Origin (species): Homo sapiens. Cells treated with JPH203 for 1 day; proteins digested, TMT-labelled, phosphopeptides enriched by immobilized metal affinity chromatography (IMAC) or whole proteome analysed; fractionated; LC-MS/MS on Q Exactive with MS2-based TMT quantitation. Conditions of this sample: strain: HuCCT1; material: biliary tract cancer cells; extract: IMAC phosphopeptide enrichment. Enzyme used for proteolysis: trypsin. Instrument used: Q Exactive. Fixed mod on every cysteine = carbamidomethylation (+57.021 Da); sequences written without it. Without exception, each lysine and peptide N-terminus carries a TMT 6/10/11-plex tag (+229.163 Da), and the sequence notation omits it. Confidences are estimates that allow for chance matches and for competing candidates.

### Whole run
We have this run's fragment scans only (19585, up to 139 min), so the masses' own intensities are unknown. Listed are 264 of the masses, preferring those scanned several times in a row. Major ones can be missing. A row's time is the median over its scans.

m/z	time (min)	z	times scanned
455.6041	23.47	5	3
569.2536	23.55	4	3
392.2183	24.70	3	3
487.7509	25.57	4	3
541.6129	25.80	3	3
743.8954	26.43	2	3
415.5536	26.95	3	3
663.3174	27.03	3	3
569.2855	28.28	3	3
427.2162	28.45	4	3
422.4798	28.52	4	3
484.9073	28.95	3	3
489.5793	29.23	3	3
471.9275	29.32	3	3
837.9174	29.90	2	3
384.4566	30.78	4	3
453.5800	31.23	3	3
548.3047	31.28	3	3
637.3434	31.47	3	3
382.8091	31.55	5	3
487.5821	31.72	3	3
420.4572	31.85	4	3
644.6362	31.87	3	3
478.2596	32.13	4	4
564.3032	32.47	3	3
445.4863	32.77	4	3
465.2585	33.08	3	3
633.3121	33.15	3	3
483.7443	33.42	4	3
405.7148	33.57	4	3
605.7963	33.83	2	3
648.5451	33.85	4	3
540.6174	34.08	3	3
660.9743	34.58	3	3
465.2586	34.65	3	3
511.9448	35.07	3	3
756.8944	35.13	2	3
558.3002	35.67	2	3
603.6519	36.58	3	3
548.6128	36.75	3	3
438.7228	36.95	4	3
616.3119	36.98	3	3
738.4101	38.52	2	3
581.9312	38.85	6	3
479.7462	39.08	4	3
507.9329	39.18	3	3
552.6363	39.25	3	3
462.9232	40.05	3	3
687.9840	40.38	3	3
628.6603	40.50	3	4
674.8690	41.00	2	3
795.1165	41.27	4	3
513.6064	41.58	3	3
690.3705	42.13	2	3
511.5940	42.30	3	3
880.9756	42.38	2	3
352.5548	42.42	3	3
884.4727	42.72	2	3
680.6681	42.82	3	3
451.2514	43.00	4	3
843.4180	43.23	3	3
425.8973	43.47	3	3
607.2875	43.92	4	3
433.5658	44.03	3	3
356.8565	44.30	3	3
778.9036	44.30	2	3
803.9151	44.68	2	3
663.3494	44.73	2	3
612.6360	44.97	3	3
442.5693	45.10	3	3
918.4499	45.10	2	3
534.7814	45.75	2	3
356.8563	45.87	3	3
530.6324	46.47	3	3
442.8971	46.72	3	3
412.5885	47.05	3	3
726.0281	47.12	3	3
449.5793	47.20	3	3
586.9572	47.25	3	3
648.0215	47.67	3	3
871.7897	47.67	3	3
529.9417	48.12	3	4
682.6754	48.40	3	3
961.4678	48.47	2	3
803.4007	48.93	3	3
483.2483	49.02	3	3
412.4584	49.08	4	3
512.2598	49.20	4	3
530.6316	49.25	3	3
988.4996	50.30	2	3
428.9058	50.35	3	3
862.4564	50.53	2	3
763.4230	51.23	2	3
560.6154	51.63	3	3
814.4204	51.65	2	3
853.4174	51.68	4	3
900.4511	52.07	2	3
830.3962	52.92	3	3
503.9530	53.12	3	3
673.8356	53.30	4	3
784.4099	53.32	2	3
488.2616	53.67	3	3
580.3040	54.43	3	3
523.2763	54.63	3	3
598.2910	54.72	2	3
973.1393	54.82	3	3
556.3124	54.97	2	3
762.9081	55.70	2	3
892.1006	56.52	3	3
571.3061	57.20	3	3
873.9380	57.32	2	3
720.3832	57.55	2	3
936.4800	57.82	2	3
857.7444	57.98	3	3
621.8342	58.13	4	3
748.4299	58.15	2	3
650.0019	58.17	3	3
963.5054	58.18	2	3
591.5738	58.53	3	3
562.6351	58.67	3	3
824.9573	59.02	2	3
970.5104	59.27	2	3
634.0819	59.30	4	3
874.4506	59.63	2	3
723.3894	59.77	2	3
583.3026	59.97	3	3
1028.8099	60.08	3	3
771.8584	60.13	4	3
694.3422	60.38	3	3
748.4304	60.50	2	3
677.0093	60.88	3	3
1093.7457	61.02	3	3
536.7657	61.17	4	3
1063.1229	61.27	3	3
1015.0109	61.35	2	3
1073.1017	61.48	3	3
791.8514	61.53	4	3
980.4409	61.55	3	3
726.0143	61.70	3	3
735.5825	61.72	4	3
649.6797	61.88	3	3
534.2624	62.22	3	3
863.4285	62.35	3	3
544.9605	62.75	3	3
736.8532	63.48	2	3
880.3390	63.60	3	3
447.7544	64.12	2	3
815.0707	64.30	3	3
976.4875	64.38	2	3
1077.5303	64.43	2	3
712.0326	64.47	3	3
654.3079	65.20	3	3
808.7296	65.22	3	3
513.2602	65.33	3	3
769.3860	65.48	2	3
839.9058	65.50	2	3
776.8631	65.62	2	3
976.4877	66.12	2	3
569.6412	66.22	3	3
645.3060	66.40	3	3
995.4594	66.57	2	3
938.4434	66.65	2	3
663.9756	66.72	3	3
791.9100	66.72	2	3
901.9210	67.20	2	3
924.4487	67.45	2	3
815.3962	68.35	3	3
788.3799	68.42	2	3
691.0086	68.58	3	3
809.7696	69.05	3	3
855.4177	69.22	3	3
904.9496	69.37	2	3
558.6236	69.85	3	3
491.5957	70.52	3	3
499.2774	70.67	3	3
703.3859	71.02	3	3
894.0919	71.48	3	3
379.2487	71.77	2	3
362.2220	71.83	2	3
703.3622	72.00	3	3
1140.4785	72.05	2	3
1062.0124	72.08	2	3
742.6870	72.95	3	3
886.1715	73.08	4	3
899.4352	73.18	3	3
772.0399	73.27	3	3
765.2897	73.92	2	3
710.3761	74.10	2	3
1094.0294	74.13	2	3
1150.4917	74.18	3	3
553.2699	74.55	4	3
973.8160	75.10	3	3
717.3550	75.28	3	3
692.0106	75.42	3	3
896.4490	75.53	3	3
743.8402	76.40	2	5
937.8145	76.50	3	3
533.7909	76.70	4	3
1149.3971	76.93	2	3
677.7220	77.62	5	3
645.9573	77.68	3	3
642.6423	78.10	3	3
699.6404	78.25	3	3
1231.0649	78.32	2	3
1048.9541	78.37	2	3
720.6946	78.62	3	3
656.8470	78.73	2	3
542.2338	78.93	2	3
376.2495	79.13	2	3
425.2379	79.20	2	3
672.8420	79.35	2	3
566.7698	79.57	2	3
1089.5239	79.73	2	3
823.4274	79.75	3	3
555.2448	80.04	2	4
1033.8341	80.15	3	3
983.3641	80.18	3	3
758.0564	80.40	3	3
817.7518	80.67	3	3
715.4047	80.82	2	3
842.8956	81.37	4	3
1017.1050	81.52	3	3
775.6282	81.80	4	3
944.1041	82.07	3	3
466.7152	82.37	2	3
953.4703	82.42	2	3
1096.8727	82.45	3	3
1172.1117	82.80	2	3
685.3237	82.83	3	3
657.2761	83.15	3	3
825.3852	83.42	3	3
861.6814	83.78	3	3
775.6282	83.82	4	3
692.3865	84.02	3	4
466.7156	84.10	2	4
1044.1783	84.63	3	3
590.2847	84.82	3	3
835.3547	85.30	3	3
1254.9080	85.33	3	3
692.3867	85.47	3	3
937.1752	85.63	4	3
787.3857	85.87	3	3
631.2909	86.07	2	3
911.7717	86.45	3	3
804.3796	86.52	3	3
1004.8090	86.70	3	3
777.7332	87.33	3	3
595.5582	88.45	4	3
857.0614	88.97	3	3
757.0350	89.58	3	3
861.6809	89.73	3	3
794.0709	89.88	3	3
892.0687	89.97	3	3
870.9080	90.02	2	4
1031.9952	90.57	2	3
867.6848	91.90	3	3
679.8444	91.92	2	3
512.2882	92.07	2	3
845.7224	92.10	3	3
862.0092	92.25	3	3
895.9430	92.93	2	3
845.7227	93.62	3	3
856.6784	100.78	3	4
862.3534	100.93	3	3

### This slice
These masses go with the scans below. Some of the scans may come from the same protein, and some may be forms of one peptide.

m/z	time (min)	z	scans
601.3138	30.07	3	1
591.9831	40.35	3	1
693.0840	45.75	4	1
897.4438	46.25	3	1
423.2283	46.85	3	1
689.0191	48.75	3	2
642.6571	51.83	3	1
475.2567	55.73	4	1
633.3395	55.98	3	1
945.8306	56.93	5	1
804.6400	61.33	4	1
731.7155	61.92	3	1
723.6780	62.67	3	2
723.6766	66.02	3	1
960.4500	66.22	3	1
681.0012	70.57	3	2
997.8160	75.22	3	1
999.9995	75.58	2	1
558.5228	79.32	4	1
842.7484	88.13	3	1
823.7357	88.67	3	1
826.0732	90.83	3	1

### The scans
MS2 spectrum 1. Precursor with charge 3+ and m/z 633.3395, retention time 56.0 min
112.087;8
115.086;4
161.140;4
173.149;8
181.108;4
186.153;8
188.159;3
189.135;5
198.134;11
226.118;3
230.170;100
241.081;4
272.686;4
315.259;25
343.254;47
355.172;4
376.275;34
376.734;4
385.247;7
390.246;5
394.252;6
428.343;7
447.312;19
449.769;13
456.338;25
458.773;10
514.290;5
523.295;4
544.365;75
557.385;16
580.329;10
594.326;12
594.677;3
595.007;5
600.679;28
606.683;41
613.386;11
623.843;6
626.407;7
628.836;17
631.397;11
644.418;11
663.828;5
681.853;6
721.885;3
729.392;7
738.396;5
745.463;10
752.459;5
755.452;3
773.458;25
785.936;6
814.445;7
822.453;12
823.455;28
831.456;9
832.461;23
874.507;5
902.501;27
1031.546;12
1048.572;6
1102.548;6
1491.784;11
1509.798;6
Call: LITSEEERS[Phospho]PAK
Conf.: 0.99
Matched peaks:
immonium R-17	112.09
intact tag	230.17
y3^2+	272.69
a1	315.26
b1	343.25
y1	376.28
y5-98^2+	385.25
a2	428.34
y2	447.31
y6-98^2+	449.77
b2	456.34
y7-98^2+	514.29
y3	544.37
b3	557.39
b8^2+	594.33
precursor-98^3+	600.68
y4-98	613.39
b4-18	626.41
b9-98^2+	628.84
b4	644.42
y11-98^2+	729.39
a5	745.46
b5-18	755.45
b5	773.46
a6	874.51
b6	902.50
b7	1031.55

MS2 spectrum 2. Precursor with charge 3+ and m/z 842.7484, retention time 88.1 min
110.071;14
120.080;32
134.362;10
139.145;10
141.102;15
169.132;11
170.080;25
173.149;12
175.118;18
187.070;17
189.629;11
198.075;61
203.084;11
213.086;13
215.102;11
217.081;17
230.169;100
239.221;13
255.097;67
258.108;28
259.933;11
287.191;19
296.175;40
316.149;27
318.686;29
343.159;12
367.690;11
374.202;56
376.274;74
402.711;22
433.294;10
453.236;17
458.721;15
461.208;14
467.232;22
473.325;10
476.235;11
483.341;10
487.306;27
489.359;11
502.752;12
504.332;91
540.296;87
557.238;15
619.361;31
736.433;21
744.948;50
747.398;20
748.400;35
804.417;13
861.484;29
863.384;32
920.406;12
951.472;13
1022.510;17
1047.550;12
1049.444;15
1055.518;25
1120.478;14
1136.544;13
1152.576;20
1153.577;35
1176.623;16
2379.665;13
Call: GPSS[Phospho]PQGEAMVTDVLEDQK
Conf.: 0.80
Other possibilities: GPS[Phospho]SPQGEAMVTDVLEDQK, 0.15
Too few site-determining ions to place the modification firmly.
Matched peaks, assuming the first:
intact tag	230.17
int(GEA)	258.11
b1	287.19
int(VTD)	316.15
y1	376.27
y2-17	487.31
y2	504.33
b4-98	540.30
y3	619.36
y4	748.40
y5	861.48
b6	863.38
b7	920.41
b8-98	951.47
b9-98	1022.51
b8	1049.44
b9	1120.48
y8	1176.62

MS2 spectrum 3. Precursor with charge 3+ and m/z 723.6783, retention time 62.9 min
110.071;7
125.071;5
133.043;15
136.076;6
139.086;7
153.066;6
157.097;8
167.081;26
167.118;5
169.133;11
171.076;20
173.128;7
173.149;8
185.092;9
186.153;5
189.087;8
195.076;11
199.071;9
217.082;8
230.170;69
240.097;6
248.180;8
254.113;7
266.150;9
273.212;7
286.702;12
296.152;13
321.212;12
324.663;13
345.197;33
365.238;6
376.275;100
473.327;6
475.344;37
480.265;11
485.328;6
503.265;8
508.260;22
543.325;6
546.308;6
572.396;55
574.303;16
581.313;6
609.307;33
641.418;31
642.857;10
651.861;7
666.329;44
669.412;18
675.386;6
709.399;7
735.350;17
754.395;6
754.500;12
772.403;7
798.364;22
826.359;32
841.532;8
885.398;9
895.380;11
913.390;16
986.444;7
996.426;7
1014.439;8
Call: DYTGCSTSESLS[Phospho]PVK
Conf.: 0.99
Matched peaks:
immonium C(cam)	133.04
immonium Y	136.08
int(ST-18)	171.08
int(ST)	189.09
int(SE-18)	199.07
int(SE)	217.08
intact tag	230.17
y3^2+	286.70
y4-98^2+	321.21
b1	345.20
y1	376.28
y2	475.34
a2	480.27
b2	508.26
y3	572.40
a3	581.31
b3	609.31
y4-98	641.42
b4	666.33
y5-98	754.50
a5	798.36
b5	826.36
y6-98	841.53
a6	885.40
b6-18	895.38
b6	913.39
a7	986.44
b7-18	996.43
b7	1014.44

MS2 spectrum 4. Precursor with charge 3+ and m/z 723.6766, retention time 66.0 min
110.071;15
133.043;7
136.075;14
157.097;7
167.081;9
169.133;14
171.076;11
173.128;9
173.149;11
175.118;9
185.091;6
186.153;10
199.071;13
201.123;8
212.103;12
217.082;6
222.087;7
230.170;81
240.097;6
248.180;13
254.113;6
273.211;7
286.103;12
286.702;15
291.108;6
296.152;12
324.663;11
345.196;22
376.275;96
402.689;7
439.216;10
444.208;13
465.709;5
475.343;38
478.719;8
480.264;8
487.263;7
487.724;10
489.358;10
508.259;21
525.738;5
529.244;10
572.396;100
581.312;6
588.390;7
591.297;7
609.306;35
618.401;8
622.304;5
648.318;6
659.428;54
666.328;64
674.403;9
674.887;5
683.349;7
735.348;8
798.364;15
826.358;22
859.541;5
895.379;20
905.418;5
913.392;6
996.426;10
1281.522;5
Same precursor as scan 3, but 3 min later. A modification may sit on another residue here, which would move the fragments between the two sites. Shared peaks include scan 3's b3, b4, b5, b6, y1, y2, y3 and y3^2+.
Call: DYTGCSTS[Phospho]ESLSPVK
Conf.: 0.55
Other possibilities: DYTGCST[Phospho]SESLSPVK, 0.30; DYTGCS[Phospho]TSESLSPVK, 0.10; DYTGCSTSES[Phospho]LSPVK, 0.05
Too few site-determining ions to place the modification firmly.
Matched peaks, assuming the first:
immonium C(cam)	133.04
immonium Y	136.08
int(SP-28)	157.10
int(SP-18)	167.08
int(SL-28)	173.13
int(SP)	185.09
int(ES-18)	199.07
int(SL)	201.12
int(ES)	217.08
intact tag	230.17
y3^2+	286.70
b1	345.20
y1	376.28
y2	475.34
a2	480.26
b2	508.26
y3	572.40
a3	581.31
b3-18	591.30
b3	609.31
b4-18	648.32
y4	659.43
b4	666.33
a5	798.36
b5	826.36
y6	859.54
b6-18	895.38
b6	913.39
b7-18	996.43

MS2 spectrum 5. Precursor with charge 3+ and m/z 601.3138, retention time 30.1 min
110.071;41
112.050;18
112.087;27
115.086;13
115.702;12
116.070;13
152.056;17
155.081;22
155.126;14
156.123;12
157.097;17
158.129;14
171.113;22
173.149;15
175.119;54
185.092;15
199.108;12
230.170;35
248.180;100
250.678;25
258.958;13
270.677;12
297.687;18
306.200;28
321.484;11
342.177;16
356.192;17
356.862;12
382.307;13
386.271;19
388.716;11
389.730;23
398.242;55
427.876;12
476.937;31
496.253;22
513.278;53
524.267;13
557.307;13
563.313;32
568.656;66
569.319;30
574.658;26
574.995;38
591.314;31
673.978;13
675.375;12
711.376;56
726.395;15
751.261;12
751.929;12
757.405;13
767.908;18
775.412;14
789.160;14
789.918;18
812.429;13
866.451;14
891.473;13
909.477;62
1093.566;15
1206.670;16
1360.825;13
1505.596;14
Call: RRS[Phospho]PSPTPTPGPSR
Conf.: 0.95
Other possibilities: RRSPS[Phospho]PTPTPGPSR, 0.05
Too few site-determining ions to place the modification firmly.
Matched peaks, assuming the first:
immonium R-17	112.09
y1	175.12
intact tag	230.17
b3-98^2+	306.20
y3-17	342.18
y7^2+	356.19
b1	386.27
b5-98^2+	398.24
y5-17	496.25
y5	513.28
precursor-98^3+	568.66
y7	711.38
y8	812.43
y9-18	891.47
y9	909.48
y11	1093.57

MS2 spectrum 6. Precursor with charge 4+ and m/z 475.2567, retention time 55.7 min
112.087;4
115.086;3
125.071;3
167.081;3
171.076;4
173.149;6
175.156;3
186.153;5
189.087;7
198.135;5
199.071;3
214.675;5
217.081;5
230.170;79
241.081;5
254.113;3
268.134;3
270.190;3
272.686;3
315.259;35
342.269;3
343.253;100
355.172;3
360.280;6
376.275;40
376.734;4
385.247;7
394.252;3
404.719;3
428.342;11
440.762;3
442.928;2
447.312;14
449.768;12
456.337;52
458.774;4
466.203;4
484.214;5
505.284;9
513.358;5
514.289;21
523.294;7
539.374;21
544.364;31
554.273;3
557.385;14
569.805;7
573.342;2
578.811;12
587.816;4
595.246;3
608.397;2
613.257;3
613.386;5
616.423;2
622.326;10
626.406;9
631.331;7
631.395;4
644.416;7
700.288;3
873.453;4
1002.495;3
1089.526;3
The same neutral mass as scan 1, in a different charge state and at about the same time. The peaks in common include scan 1's b1, b2, b3, b4, y1, y2, y3 and y3^2+.
Call: LITSEEERS[Phospho]PAK
Conf.: 0.90
Other possibilities: LITS[Phospho]EEERSPAK, 0.05
Too few site-determining ions to place the modification firmly.
Matched peaks, assuming the first:
immonium R-17	112.09
int(TS-18)	171.08
int(TS)	189.09
int(SE-18)	199.07
int(SE)	217.08
intact tag	230.17
y3^2+	272.69
a1	315.26
b1	343.25
y1	376.28
y5-98^2+	385.25
a2	428.34
y2	447.31
y6-98^2+	449.77
b2	456.34
y7-98^2+	514.29
b3-18	539.37
y3	544.36
y7-18^2+	554.27
b3	557.39
y8-98^2+	578.81
y4-98	613.39
a4	616.42
y9-98^2+	622.33
b4-18	626.41
b4	644.42

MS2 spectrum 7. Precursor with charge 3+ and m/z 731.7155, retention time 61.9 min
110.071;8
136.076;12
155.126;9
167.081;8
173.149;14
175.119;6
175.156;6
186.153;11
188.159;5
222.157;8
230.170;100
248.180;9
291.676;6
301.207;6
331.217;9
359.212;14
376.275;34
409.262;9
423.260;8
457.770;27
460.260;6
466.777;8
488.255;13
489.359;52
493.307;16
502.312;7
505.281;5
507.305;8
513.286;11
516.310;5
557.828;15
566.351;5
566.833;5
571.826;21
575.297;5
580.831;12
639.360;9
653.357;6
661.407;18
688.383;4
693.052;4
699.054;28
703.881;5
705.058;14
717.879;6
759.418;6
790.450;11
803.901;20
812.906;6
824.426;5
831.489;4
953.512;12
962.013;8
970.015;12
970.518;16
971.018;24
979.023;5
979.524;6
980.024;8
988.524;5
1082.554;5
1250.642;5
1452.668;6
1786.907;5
Call: EEKS[Phospho]VEYEGDLK
Conf.: 0.99
Matched peaks:
immonium Y	136.08
intact tag	230.17
a1	331.22
b1	359.21
y1	376.28
b3^2+	423.26
b4-98^2+	457.77
a2	460.26
b2	488.26
y2	489.36
b5-98^2+	507.31
b6-98^2+	571.83
b7-98^2+	653.36
y4	661.41
precursor-98^3+	699.05
b8-98^2+	717.88
y5	790.45
b10-98^2+	803.90
y6	953.51
y7	1082.55
y9-98	1250.64

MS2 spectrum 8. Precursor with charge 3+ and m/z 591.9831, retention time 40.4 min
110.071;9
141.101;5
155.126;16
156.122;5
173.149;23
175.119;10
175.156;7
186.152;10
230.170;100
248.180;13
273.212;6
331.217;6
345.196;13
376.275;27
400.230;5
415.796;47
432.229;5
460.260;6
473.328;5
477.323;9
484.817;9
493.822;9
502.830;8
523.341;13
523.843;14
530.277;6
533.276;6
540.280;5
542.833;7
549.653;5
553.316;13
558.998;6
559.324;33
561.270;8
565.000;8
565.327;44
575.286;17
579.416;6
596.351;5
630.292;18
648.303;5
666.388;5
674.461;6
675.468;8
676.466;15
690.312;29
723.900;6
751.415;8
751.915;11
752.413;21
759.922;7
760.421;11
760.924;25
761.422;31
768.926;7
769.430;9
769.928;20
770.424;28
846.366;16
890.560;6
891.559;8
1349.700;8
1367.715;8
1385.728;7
Call: TEDDSS[Phospho]PKK
Conf.: 0.75
Other possibilities: TEDDS[Phospho]SPKK, 0.15
Too few site-determining ions to place the modification firmly.
Matched peaks, assuming the first:
intact tag	230.17
b1	331.22
y1	376.28
y3^2+	415.80
b2	460.26
y5-98^2+	493.82
precursor-98^3+	559.32
b3	575.29
b4	690.31
b6-98	846.37

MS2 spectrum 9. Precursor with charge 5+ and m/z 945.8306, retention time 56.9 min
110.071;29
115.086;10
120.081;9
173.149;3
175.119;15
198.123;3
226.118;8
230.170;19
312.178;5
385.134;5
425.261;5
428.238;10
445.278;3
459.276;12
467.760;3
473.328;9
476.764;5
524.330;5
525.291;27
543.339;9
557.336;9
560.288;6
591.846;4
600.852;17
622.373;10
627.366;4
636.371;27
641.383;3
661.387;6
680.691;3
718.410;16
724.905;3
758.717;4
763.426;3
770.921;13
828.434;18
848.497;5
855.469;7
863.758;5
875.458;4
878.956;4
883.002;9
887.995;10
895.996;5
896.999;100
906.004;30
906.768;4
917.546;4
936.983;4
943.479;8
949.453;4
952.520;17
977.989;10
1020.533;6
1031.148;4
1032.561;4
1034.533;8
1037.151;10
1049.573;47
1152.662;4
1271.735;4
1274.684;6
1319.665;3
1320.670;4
Call: GSGEKPVSAPGDDTES[Phospho]LHS[Phospho]QGEEEFDM[Oxidation]PQPPHGHVLHR
Conf.: 0.95
Matched peaks:
immonium H	110.07
immonium F	120.08
y1	175.12
int(PQ-28)	198.12
int(PQ)	226.12
intact tag	230.17
y2	312.18
int(PGDD)	385.13
y3	425.26
y7^2+	428.24
b5^2+	459.28
y8^2+	476.76
y4	524.33
y9^2+	525.29
b7^2+	557.34
b4	560.29
b8-18^2+	591.85
b8^2+	600.85
b9-18^2+	627.37
b9^2+	636.37
int(GEKP)	641.38
y5	661.39
y6	718.41
b12^2+	770.92
b13^2+	828.43
y7	855.47
b14^2+	878.96
b5	917.55
b15^2+	943.48
y8	952.52
b16-98^2+	977.99
b17-98^2+	1034.53
y9	1049.57
b9	1271.74
y11	1274.68

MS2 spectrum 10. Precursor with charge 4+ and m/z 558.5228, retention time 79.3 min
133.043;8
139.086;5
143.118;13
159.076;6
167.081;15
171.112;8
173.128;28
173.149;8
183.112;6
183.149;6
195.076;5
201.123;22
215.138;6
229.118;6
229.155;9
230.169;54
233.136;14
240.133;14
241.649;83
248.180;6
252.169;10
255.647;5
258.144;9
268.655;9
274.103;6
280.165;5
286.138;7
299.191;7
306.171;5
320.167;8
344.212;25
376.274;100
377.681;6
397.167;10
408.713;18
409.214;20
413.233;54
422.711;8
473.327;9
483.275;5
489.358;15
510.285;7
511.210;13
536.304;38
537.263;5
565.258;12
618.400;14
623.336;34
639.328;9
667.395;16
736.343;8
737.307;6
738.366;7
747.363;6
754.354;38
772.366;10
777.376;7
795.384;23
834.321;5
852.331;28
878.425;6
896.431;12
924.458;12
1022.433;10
Call: NS[Phospho]PEDLGLSLTGDSCK
Conf.: 0.99
Matched peaks:
immonium C(cam)	133.04
int(LG-28)	143.12
int(TG)	159.08
int(LG)	171.11
int(LS-28)	173.13
int(LS-18)	183.11
int(LS)	201.12
int(LT)	215.14
int(DL)	229.12
intact tag	230.17
int(GLS-18)	240.13
int(GLS)	258.14
y2^2+	268.66
int(TGD)	274.10
int(DLG)	286.14
b1	344.21
y1	376.27
b2-98	413.23
b3-98	510.29
b2	511.21
y2	536.30
y3	623.34
b4-98	639.33
b4	737.31
y4	738.37
b5-98	754.35
y5-18	777.38
y5	795.38
b5-18	834.32
b5	852.33
y6-18	878.43
y6	896.43
b7-98	924.46
b7	1022.43

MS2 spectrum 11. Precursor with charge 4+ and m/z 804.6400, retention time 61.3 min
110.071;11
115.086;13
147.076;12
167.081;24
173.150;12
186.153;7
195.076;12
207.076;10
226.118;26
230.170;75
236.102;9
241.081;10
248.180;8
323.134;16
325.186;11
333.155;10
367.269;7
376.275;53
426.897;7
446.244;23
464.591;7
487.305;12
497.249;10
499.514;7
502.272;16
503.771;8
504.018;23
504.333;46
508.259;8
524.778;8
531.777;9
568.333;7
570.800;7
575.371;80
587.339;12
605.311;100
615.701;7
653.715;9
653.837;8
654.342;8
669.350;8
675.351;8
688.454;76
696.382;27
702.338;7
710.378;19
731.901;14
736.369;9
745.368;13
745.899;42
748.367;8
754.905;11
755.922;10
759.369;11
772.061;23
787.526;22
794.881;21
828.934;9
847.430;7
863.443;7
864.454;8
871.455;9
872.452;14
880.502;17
Call: TDSQSVRHS[Phospho]PIAPSS[Phospho]PS[Phospho]PQVLAQK
Conf.: 0.60
Other possibilities: TDSQSVRHS[Phospho]PIAPS[Phospho]S[Phospho]PSPQVLAQK, 0.25; TDSQSVRHS[Phospho]PIAPS[Phospho]SPS[Phospho]PQVLAQK, 0.10
Too few site-determining ions to place the modification firmly.
Matched peaks, assuming the first:
immonium H	110.07
int(PQ)	226.12
intact tag	230.17
int(PQV)	325.19
y1	376.28
b2	446.24
y2-17	487.31
b7^2+	502.27
y2	504.33
b8^2+	570.80
y3	575.37
b9-98^2+	605.31
b10-98^2+	653.84
b10-98^2+ iso1	654.34
y4	688.45
b11-98^2+	710.38
b12-98^2+	745.90
b5	748.37
b11^2+	759.37
y5	787.53
b12^2+	794.88
b6	847.43

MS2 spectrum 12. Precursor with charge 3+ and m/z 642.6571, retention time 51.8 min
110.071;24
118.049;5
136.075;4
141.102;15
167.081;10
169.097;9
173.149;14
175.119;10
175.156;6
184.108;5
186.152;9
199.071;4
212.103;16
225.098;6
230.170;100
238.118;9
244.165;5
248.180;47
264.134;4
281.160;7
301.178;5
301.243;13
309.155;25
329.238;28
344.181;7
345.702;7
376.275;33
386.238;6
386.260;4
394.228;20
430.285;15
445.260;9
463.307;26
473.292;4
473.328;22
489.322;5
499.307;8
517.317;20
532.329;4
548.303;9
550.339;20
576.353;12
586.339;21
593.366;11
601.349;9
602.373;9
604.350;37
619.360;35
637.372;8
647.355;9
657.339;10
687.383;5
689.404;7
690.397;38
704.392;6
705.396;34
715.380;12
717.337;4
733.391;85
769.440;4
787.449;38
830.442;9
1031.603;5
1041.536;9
Call: VTSSEPPNPAS[Phospho]SSK
Conf.: 0.90
Other possibilities: VTSSEPPNPASS[Phospho]SK, 0.05
Too few site-determining ions to place the modification firmly.
Matched peaks, assuming the first:
int(PA-28)	141.10
int(PA)	169.10
int(PN-28)	184.11
int(PN)	212.10
intact tag	230.17
a1	301.24
int(PPN)	309.16
b1	329.24
y5-98^2+	345.70
y1	376.28
y6-98^2+	394.23
b2	430.29
y2	463.31
a3	489.32
b3-18	499.31
b3	517.32
y3-18	532.33
y9-98^2+	548.30
y3	550.34
a4	576.35
b4-18	586.34
b4	604.35
y4-98	619.36
y5-98	690.40
a5	705.40
b5-18	715.38
y4	717.34
b5	733.39
y6-98	787.45
b6	830.44
b8	1041.54

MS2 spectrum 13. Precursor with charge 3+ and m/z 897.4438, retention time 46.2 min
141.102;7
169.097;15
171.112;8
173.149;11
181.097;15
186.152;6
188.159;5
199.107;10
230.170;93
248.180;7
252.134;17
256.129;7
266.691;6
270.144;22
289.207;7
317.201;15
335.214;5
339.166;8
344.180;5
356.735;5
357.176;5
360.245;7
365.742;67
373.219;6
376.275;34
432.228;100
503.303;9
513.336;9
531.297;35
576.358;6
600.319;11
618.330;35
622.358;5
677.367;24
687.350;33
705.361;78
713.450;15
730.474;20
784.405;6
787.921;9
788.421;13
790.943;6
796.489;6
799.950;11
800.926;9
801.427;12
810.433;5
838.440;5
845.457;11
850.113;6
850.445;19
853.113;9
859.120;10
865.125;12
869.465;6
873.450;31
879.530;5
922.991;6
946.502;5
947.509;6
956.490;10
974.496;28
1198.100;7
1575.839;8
Call: SN[Deamidated]VS[Phospho]SPATPTASSSSSTTPTRK
Conf.: 0.60
Matched peaks:
intact tag	230.17
int(PAT-18)	252.13
int(SPA)	256.13
y2^2+	266.69
int(PAT)	270.14
a1	289.21
b1	317.20
y4-18^2+	356.74
int(SPAT)	357.18
y4^2+	365.74
y1	376.28
b2	432.23
a3	503.30
b3	531.30
b4-98	600.32
b5-98	687.35
y4-17	713.45
y4	730.47
b6-98	784.41
y15^2+	869.47
b8-98	956.49

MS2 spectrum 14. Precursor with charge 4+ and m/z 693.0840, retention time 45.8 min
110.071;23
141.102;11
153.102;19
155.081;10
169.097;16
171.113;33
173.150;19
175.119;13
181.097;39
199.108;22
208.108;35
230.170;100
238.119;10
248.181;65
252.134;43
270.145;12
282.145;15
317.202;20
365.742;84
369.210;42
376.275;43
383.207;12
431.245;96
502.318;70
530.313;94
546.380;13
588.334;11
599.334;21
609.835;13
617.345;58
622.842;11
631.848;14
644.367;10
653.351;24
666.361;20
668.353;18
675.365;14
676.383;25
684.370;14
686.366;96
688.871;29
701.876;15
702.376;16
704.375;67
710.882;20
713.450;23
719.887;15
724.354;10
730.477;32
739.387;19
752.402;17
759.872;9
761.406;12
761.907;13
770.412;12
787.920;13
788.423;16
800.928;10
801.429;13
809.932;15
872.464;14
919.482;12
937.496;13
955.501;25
Call: SNVSSPAT[Phospho]PTASSS[Phospho]SSTTPTRK
Conf.: 0.30
Other possibilities: SNVSSPAT[Phospho]PTASSSS[Phospho]STTPTRK, 0.30; SNVSSPAT[Phospho]PTASSSSS[Phospho]TTPTRK, 0.20; SNVSSPAT[Phospho]PTASSSSSTT[Phospho]PTRK, 0.10
Too few site-determining ions to place the modification firmly.
Matched peaks, assuming the first:
int(PA-28)	141.10
int(PA)	169.10
int(PT-28)	171.11
int(PT-18)	181.10
int(PT)	199.11
intact tag	230.17
int(PTA-18)	252.13
int(PTA)	270.15
b1	317.20
y4^2+	365.74
y1	376.28
b2	431.25
a3	502.32
b3	530.31
y9-98^2+	588.33
b4-18	599.33
b4	617.35
y10-98^2+	631.85
y11-98^2+	675.37
a5	676.38
b5-18	686.37
b5	704.38
y12-98^2+	710.88
y4-17	713.45
y11^2+	724.35
y4	730.48
y12^2+	759.87
y13-98^2+	761.41
y13-98^2+ iso1	761.91
b6	801.43
y14-98^2+	809.93
b7	872.46
b8-98	955.50

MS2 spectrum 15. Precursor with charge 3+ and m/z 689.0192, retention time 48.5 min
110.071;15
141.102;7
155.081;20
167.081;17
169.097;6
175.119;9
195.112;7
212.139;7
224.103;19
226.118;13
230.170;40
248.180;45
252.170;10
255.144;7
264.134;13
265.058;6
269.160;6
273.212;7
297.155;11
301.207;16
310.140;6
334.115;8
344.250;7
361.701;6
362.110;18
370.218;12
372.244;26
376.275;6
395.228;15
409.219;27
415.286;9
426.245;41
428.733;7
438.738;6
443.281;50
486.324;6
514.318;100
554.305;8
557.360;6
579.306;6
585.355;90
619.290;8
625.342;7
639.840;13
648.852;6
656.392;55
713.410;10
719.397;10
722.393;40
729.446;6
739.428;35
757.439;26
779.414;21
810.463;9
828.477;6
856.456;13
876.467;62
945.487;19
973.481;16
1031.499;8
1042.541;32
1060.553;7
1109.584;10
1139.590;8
Call: AAAAAATAPPS[Phospho]PGPAQPGPR
Conf.: 0.98
Matched peaks:
int(AP-28)	141.10
int(PG)	155.08
int(AP)	169.10
y1	175.12
int(PP)	195.11
int(QP)	226.12
intact tag	230.17
y2-17	255.14
int(PS[Phospho])	265.06
a1	273.21
int(PAQ)	297.16
b1	301.21
a2	344.25
y7^2+	361.70
int(PPS[Phospho])	362.11
b2	372.24
y4-17	409.22
a3	415.29
y4	426.25
y9^2+	438.74
b3	443.28
a4	486.32
b4	514.32
y5	554.31
a5	557.36
b5	585.36
y12^2+	619.29
y6	625.34
b6	656.39
y7	722.39
a7	729.45
b7-18	739.43
b7	757.44
y8	779.41
b8-18	810.46
b8	828.48
y9	876.47
y10-98	945.49
y11-98	1042.54
y12-98	1139.59

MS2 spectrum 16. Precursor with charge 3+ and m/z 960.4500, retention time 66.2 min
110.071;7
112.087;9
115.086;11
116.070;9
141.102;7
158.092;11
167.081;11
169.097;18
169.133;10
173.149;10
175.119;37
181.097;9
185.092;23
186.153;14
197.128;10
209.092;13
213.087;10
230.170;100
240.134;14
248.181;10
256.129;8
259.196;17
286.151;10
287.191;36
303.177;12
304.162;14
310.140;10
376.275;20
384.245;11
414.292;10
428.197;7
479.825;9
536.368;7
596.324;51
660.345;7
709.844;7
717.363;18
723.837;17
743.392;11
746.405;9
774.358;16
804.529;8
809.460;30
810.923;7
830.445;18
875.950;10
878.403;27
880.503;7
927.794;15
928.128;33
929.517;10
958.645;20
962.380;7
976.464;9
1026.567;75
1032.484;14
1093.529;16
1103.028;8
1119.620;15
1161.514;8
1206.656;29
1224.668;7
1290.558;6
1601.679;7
Call: GPPDFSSDEEREPT[Phospho]PVLGSGAAAAGR
Conf.: 0.99
Matched peaks:
immonium R-17	112.09
y1-17	158.09
int(PV-28)	169.13
y1	175.12
int(PD-28)	185.09
int(PV)	197.13
int(PD)	213.09
intact tag	230.17
a1	259.20
y3-17	286.15
b1	287.19
y3	303.18
int(PPD)	310.14
b2	384.25
b4	596.32
y8	660.35
y9	717.36
b11^2+	723.84
b5	743.39
y16-98^2+	746.41
y17-98^2+	810.92
y10	830.45
b14-98^2+	878.40
precursor-98^3+	927.79
precursor-98^3+ iso1	928.13
y11	929.52
b16-98^2+	976.46
y12	1026.57
b8	1032.48
y22-98^2+	1093.53
y14-98	1206.66
b10	1290.56

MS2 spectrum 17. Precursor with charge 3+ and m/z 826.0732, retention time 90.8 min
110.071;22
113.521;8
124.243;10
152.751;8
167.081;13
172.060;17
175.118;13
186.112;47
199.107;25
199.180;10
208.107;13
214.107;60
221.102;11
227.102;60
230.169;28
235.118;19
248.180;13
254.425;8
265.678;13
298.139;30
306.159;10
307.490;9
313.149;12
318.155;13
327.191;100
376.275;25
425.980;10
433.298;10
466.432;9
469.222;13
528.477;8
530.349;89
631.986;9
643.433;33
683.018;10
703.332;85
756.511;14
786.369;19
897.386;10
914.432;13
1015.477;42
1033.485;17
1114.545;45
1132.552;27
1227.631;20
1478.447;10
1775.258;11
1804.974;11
Call: unidentified

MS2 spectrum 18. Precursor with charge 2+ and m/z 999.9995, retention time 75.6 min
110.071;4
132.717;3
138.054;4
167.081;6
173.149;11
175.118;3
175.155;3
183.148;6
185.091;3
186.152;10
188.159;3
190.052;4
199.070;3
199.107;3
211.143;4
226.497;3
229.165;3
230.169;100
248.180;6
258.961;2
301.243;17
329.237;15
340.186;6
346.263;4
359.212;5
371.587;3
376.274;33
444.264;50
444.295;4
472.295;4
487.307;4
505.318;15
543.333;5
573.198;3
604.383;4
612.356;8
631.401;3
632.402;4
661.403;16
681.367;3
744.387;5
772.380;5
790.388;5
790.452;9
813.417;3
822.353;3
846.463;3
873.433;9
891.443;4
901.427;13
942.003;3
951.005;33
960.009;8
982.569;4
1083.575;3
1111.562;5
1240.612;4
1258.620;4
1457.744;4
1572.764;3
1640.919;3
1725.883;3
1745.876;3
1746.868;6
Call: VDVS[Phospho]CEPLEGVEK
Conf.: 0.99
Matched peaks:
int(PL-28)	183.15
int(PL)	211.14
intact tag	230.17
a1	301.24
b1	329.24
int(EPL)	340.19
y1	376.27
b2	444.26
y2-18	487.31
y2	505.32
b3	543.33
y3	604.38
b4-98	612.36
y4	661.40
b5-98	772.38
y5	790.45
b6-98	901.43
precursor-98^2+	951.01
y7-18	982.57
b8-98	1111.56
b9-98	1240.61
y11-98	1457.74
y12-98	1572.76

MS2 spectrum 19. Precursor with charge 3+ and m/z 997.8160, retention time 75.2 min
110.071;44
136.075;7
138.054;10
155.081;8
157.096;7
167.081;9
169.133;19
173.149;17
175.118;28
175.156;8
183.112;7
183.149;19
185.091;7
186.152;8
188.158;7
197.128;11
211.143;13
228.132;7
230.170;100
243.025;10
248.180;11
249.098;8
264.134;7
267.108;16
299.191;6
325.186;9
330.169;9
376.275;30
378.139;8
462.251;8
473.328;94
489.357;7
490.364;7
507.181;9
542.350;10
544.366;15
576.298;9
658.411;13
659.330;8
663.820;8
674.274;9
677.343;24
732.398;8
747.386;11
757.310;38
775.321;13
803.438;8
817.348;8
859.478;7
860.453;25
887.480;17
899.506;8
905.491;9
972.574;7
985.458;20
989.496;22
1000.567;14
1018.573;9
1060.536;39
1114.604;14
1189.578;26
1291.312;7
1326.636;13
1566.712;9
Call: S[Phospho]YNTPLLNPVQEHEAEGAAAGGTSIR
Conf.: 0.99
Matched peaks:
immonium H	110.07
immonium Y	136.08
int(PV-28)	169.13
y1	175.12
int(PL-28)	183.15
int(PV)	197.13
int(PL)	211.14
int(LN)	228.13
intact tag	230.17
int(EH-18)	249.10
int(EH)	267.11
int(LNP)	325.19
b2-98	462.25
b3-98	576.30
y14^2+	663.82
b3	674.27
b4-98	677.34
y8	732.40
b4-18	757.31
b4	775.32
y9	803.44
y10	860.45
b6-98	887.48
b6	985.46
y11	989.50
b7-98	1000.57
y12	1060.54
b8-98	1114.60
y13	1189.58
y14	1326.64
y16-17	1566.71

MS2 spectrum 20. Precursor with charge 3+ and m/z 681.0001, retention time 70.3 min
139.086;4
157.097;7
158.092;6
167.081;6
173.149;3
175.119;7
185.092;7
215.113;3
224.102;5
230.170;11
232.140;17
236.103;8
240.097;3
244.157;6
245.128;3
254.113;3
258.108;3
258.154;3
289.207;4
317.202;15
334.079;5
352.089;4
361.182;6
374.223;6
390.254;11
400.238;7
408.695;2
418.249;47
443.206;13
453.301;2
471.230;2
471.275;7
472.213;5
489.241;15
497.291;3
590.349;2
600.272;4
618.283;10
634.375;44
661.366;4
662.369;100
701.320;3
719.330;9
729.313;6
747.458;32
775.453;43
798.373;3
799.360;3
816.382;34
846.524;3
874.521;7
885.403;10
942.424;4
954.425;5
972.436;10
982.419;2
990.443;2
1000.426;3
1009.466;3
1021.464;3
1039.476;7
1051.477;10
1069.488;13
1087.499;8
Call: STPFIVPSS[Phospho]PTEQEGR
Conf.: 0.98
Matched peaks:
int(PS-28)	157.10
y1-17	158.09
int(PS-18)	167.08
y1	175.12
int(PS)	185.09
y2-17	215.11
intact tag	230.17
y2	232.14
int(EQ-18)	240.10
int(PF)	245.13
int(EQ)	258.11
a1	289.21
b1	317.20
int(PSS[Phospho]-18)	334.08
int(PSS[Phospho])	352.09
y3	361.18
a2	390.25
b2-18	400.24
y7^2+	408.70
b2	418.25
y8-98^2+	443.21
y4-18	471.23
y4-17	472.21
y4	489.24
b3-18	497.29
y5-18	600.27
y5	618.28
a4	634.38
b4	662.37
y6-18	701.32
y6	719.33
a5	747.46
b5	775.45
y7-18	798.37
y7-17	799.36
y7	816.38
a6	846.52
b6	874.52
y8-98	885.40
y9-98	972.44
y10-98	1069.49

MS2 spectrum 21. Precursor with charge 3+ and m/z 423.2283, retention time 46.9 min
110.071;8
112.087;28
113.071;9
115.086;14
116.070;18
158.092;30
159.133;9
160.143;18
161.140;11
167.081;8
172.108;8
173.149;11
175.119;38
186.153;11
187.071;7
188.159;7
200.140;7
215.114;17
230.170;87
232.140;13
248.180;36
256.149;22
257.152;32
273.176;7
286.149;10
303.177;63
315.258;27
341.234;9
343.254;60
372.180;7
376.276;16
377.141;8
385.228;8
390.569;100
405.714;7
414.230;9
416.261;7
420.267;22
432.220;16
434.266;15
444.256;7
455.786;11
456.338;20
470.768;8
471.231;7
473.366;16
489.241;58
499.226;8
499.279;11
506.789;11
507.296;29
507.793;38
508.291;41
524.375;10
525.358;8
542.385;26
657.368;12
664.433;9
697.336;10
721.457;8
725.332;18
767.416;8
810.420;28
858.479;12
Call: LLS[Phospho]RGEAGR
Conf.: 0.99
Matched peaks:
immonium R-17	112.09
y1-17	158.09
y1	175.12
y2-17	215.11
intact tag	230.17
y2	232.14
y3-17	286.15
y3	303.18
a1	315.26
b4-98^2+	341.23
b1	343.25
precursor-98^3+	390.57
y8-98^2+	414.23
y4	432.22
b6-98^2+	434.27
b2	456.34
y5-18	471.23
y5	489.24
b3-98	525.36

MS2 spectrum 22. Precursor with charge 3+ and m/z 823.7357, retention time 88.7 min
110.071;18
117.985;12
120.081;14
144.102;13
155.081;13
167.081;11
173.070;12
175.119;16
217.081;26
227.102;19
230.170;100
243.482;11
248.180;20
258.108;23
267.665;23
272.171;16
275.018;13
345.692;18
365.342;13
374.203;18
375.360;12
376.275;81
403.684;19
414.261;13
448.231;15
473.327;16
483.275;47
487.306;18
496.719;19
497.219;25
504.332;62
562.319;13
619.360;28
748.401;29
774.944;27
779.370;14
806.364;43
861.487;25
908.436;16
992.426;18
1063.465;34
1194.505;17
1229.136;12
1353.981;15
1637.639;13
Call: PSS[Phospho]PQGEAMVTDVLEDQK
Conf.: 0.90
Other possibilities: PS[Phospho]SPQGEAMVTDVLEDQK, 0.10
Too few site-determining ions to place the modification firmly.
Matched peaks, assuming the first:
intact tag	230.17
int(GEA)	258.11
y1	376.28
b3-98	483.28
y2-17	487.31
y2	504.33
y3	619.36
y4	748.40
b5	806.36
y5	861.49
b7	992.43
b8	1063.47
b9	1194.51

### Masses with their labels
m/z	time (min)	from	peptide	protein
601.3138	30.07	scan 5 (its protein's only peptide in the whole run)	RRS[Phospho]PSPTPTPGPSR (site uncertain)	CENPA (rests on one peptide)
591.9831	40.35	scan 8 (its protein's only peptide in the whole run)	TEDDSS[Phospho]PKK (site uncertain)	SLC16A7 (rests on one peptide)
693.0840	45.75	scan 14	SNVSSPAT[Phospho]PTASSS[Phospho]SSTTPTRK (site uncertain)	TP53BP1
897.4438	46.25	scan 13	SN[Deamidated]VS[Phospho]SPATPTASSSSSTTPTRK (uncertain)	TP53BP1, if the peptide is right
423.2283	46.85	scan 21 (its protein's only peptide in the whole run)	LLS[Phospho]RGEAGR	ZNHIT2 (rests on one peptide)
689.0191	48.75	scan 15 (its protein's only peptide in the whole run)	AAAAAATAPPS[Phospho]PGPAQPGPR	SAMD1 (rests on one peptide)
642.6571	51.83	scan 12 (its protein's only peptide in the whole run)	VTSSEPPNPAS[Phospho]SSK (site uncertain)	UBXN4 (rests on one peptide)
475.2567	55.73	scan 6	LITSEEERS[Phospho]PAK (site uncertain)	TP53BP1
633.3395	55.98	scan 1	LITSEEERS[Phospho]PAK	TP53BP1
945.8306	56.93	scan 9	GSGEKPVSAPGDDTES[Phospho]LHS[Phospho]QGEEEFDM[Oxidation]PQPPHGHVLHR	TP53BP1
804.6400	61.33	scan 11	TDSQSVRHS[Phospho]PIAPSS[Phospho]PS[Phospho]PQVLAQK (site uncertain)	INCENP
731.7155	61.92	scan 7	EEKS[Phospho]VEYEGDLK	TP53BP1
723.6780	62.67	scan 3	DYTGCSTSESLS[Phospho]PVK	MPZL1
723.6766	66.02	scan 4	DYTGCSTS[Phospho]ESLSPVK (site uncertain)	MPZL1
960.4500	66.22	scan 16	GPPDFSSDEEREPT[Phospho]PVLGSGAAAAGR	TMPO
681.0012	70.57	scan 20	STPFIVPSS[Phospho]PTEQEGR	TP53BP1
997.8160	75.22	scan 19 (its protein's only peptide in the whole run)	S[Phospho]YNTPLLNPVQEHEAEGAAAGGTSIR	PRR5 (rests on one peptide)
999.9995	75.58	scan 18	VDVS[Phospho]CEPLEGVEK	TP53BP1
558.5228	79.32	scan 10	NS[Phospho]PEDLGLSLTGDSCK	TP53BP1
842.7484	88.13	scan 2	GPSS[Phospho]PQGEAMVTDVLEDQK (site uncertain)	TP53BP1
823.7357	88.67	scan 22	PSS[Phospho]PQGEAMVTDVLEDQK (site uncertain)	TP53BP1
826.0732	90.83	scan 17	not assigned	-

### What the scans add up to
- Scans 1, 2, 6, 7, 9, 10, 14, 18, 20 and 22: 9 peptides of TP53-binding protein 1 (TP53BP1, Q12888). These scans cover residues 372-387, 499-514, 768-780, 806-817, 1111-1129, 1201-1238, 1631-1652 and 1670-1681 of its 1972 residues. Scan 13 may belong here too.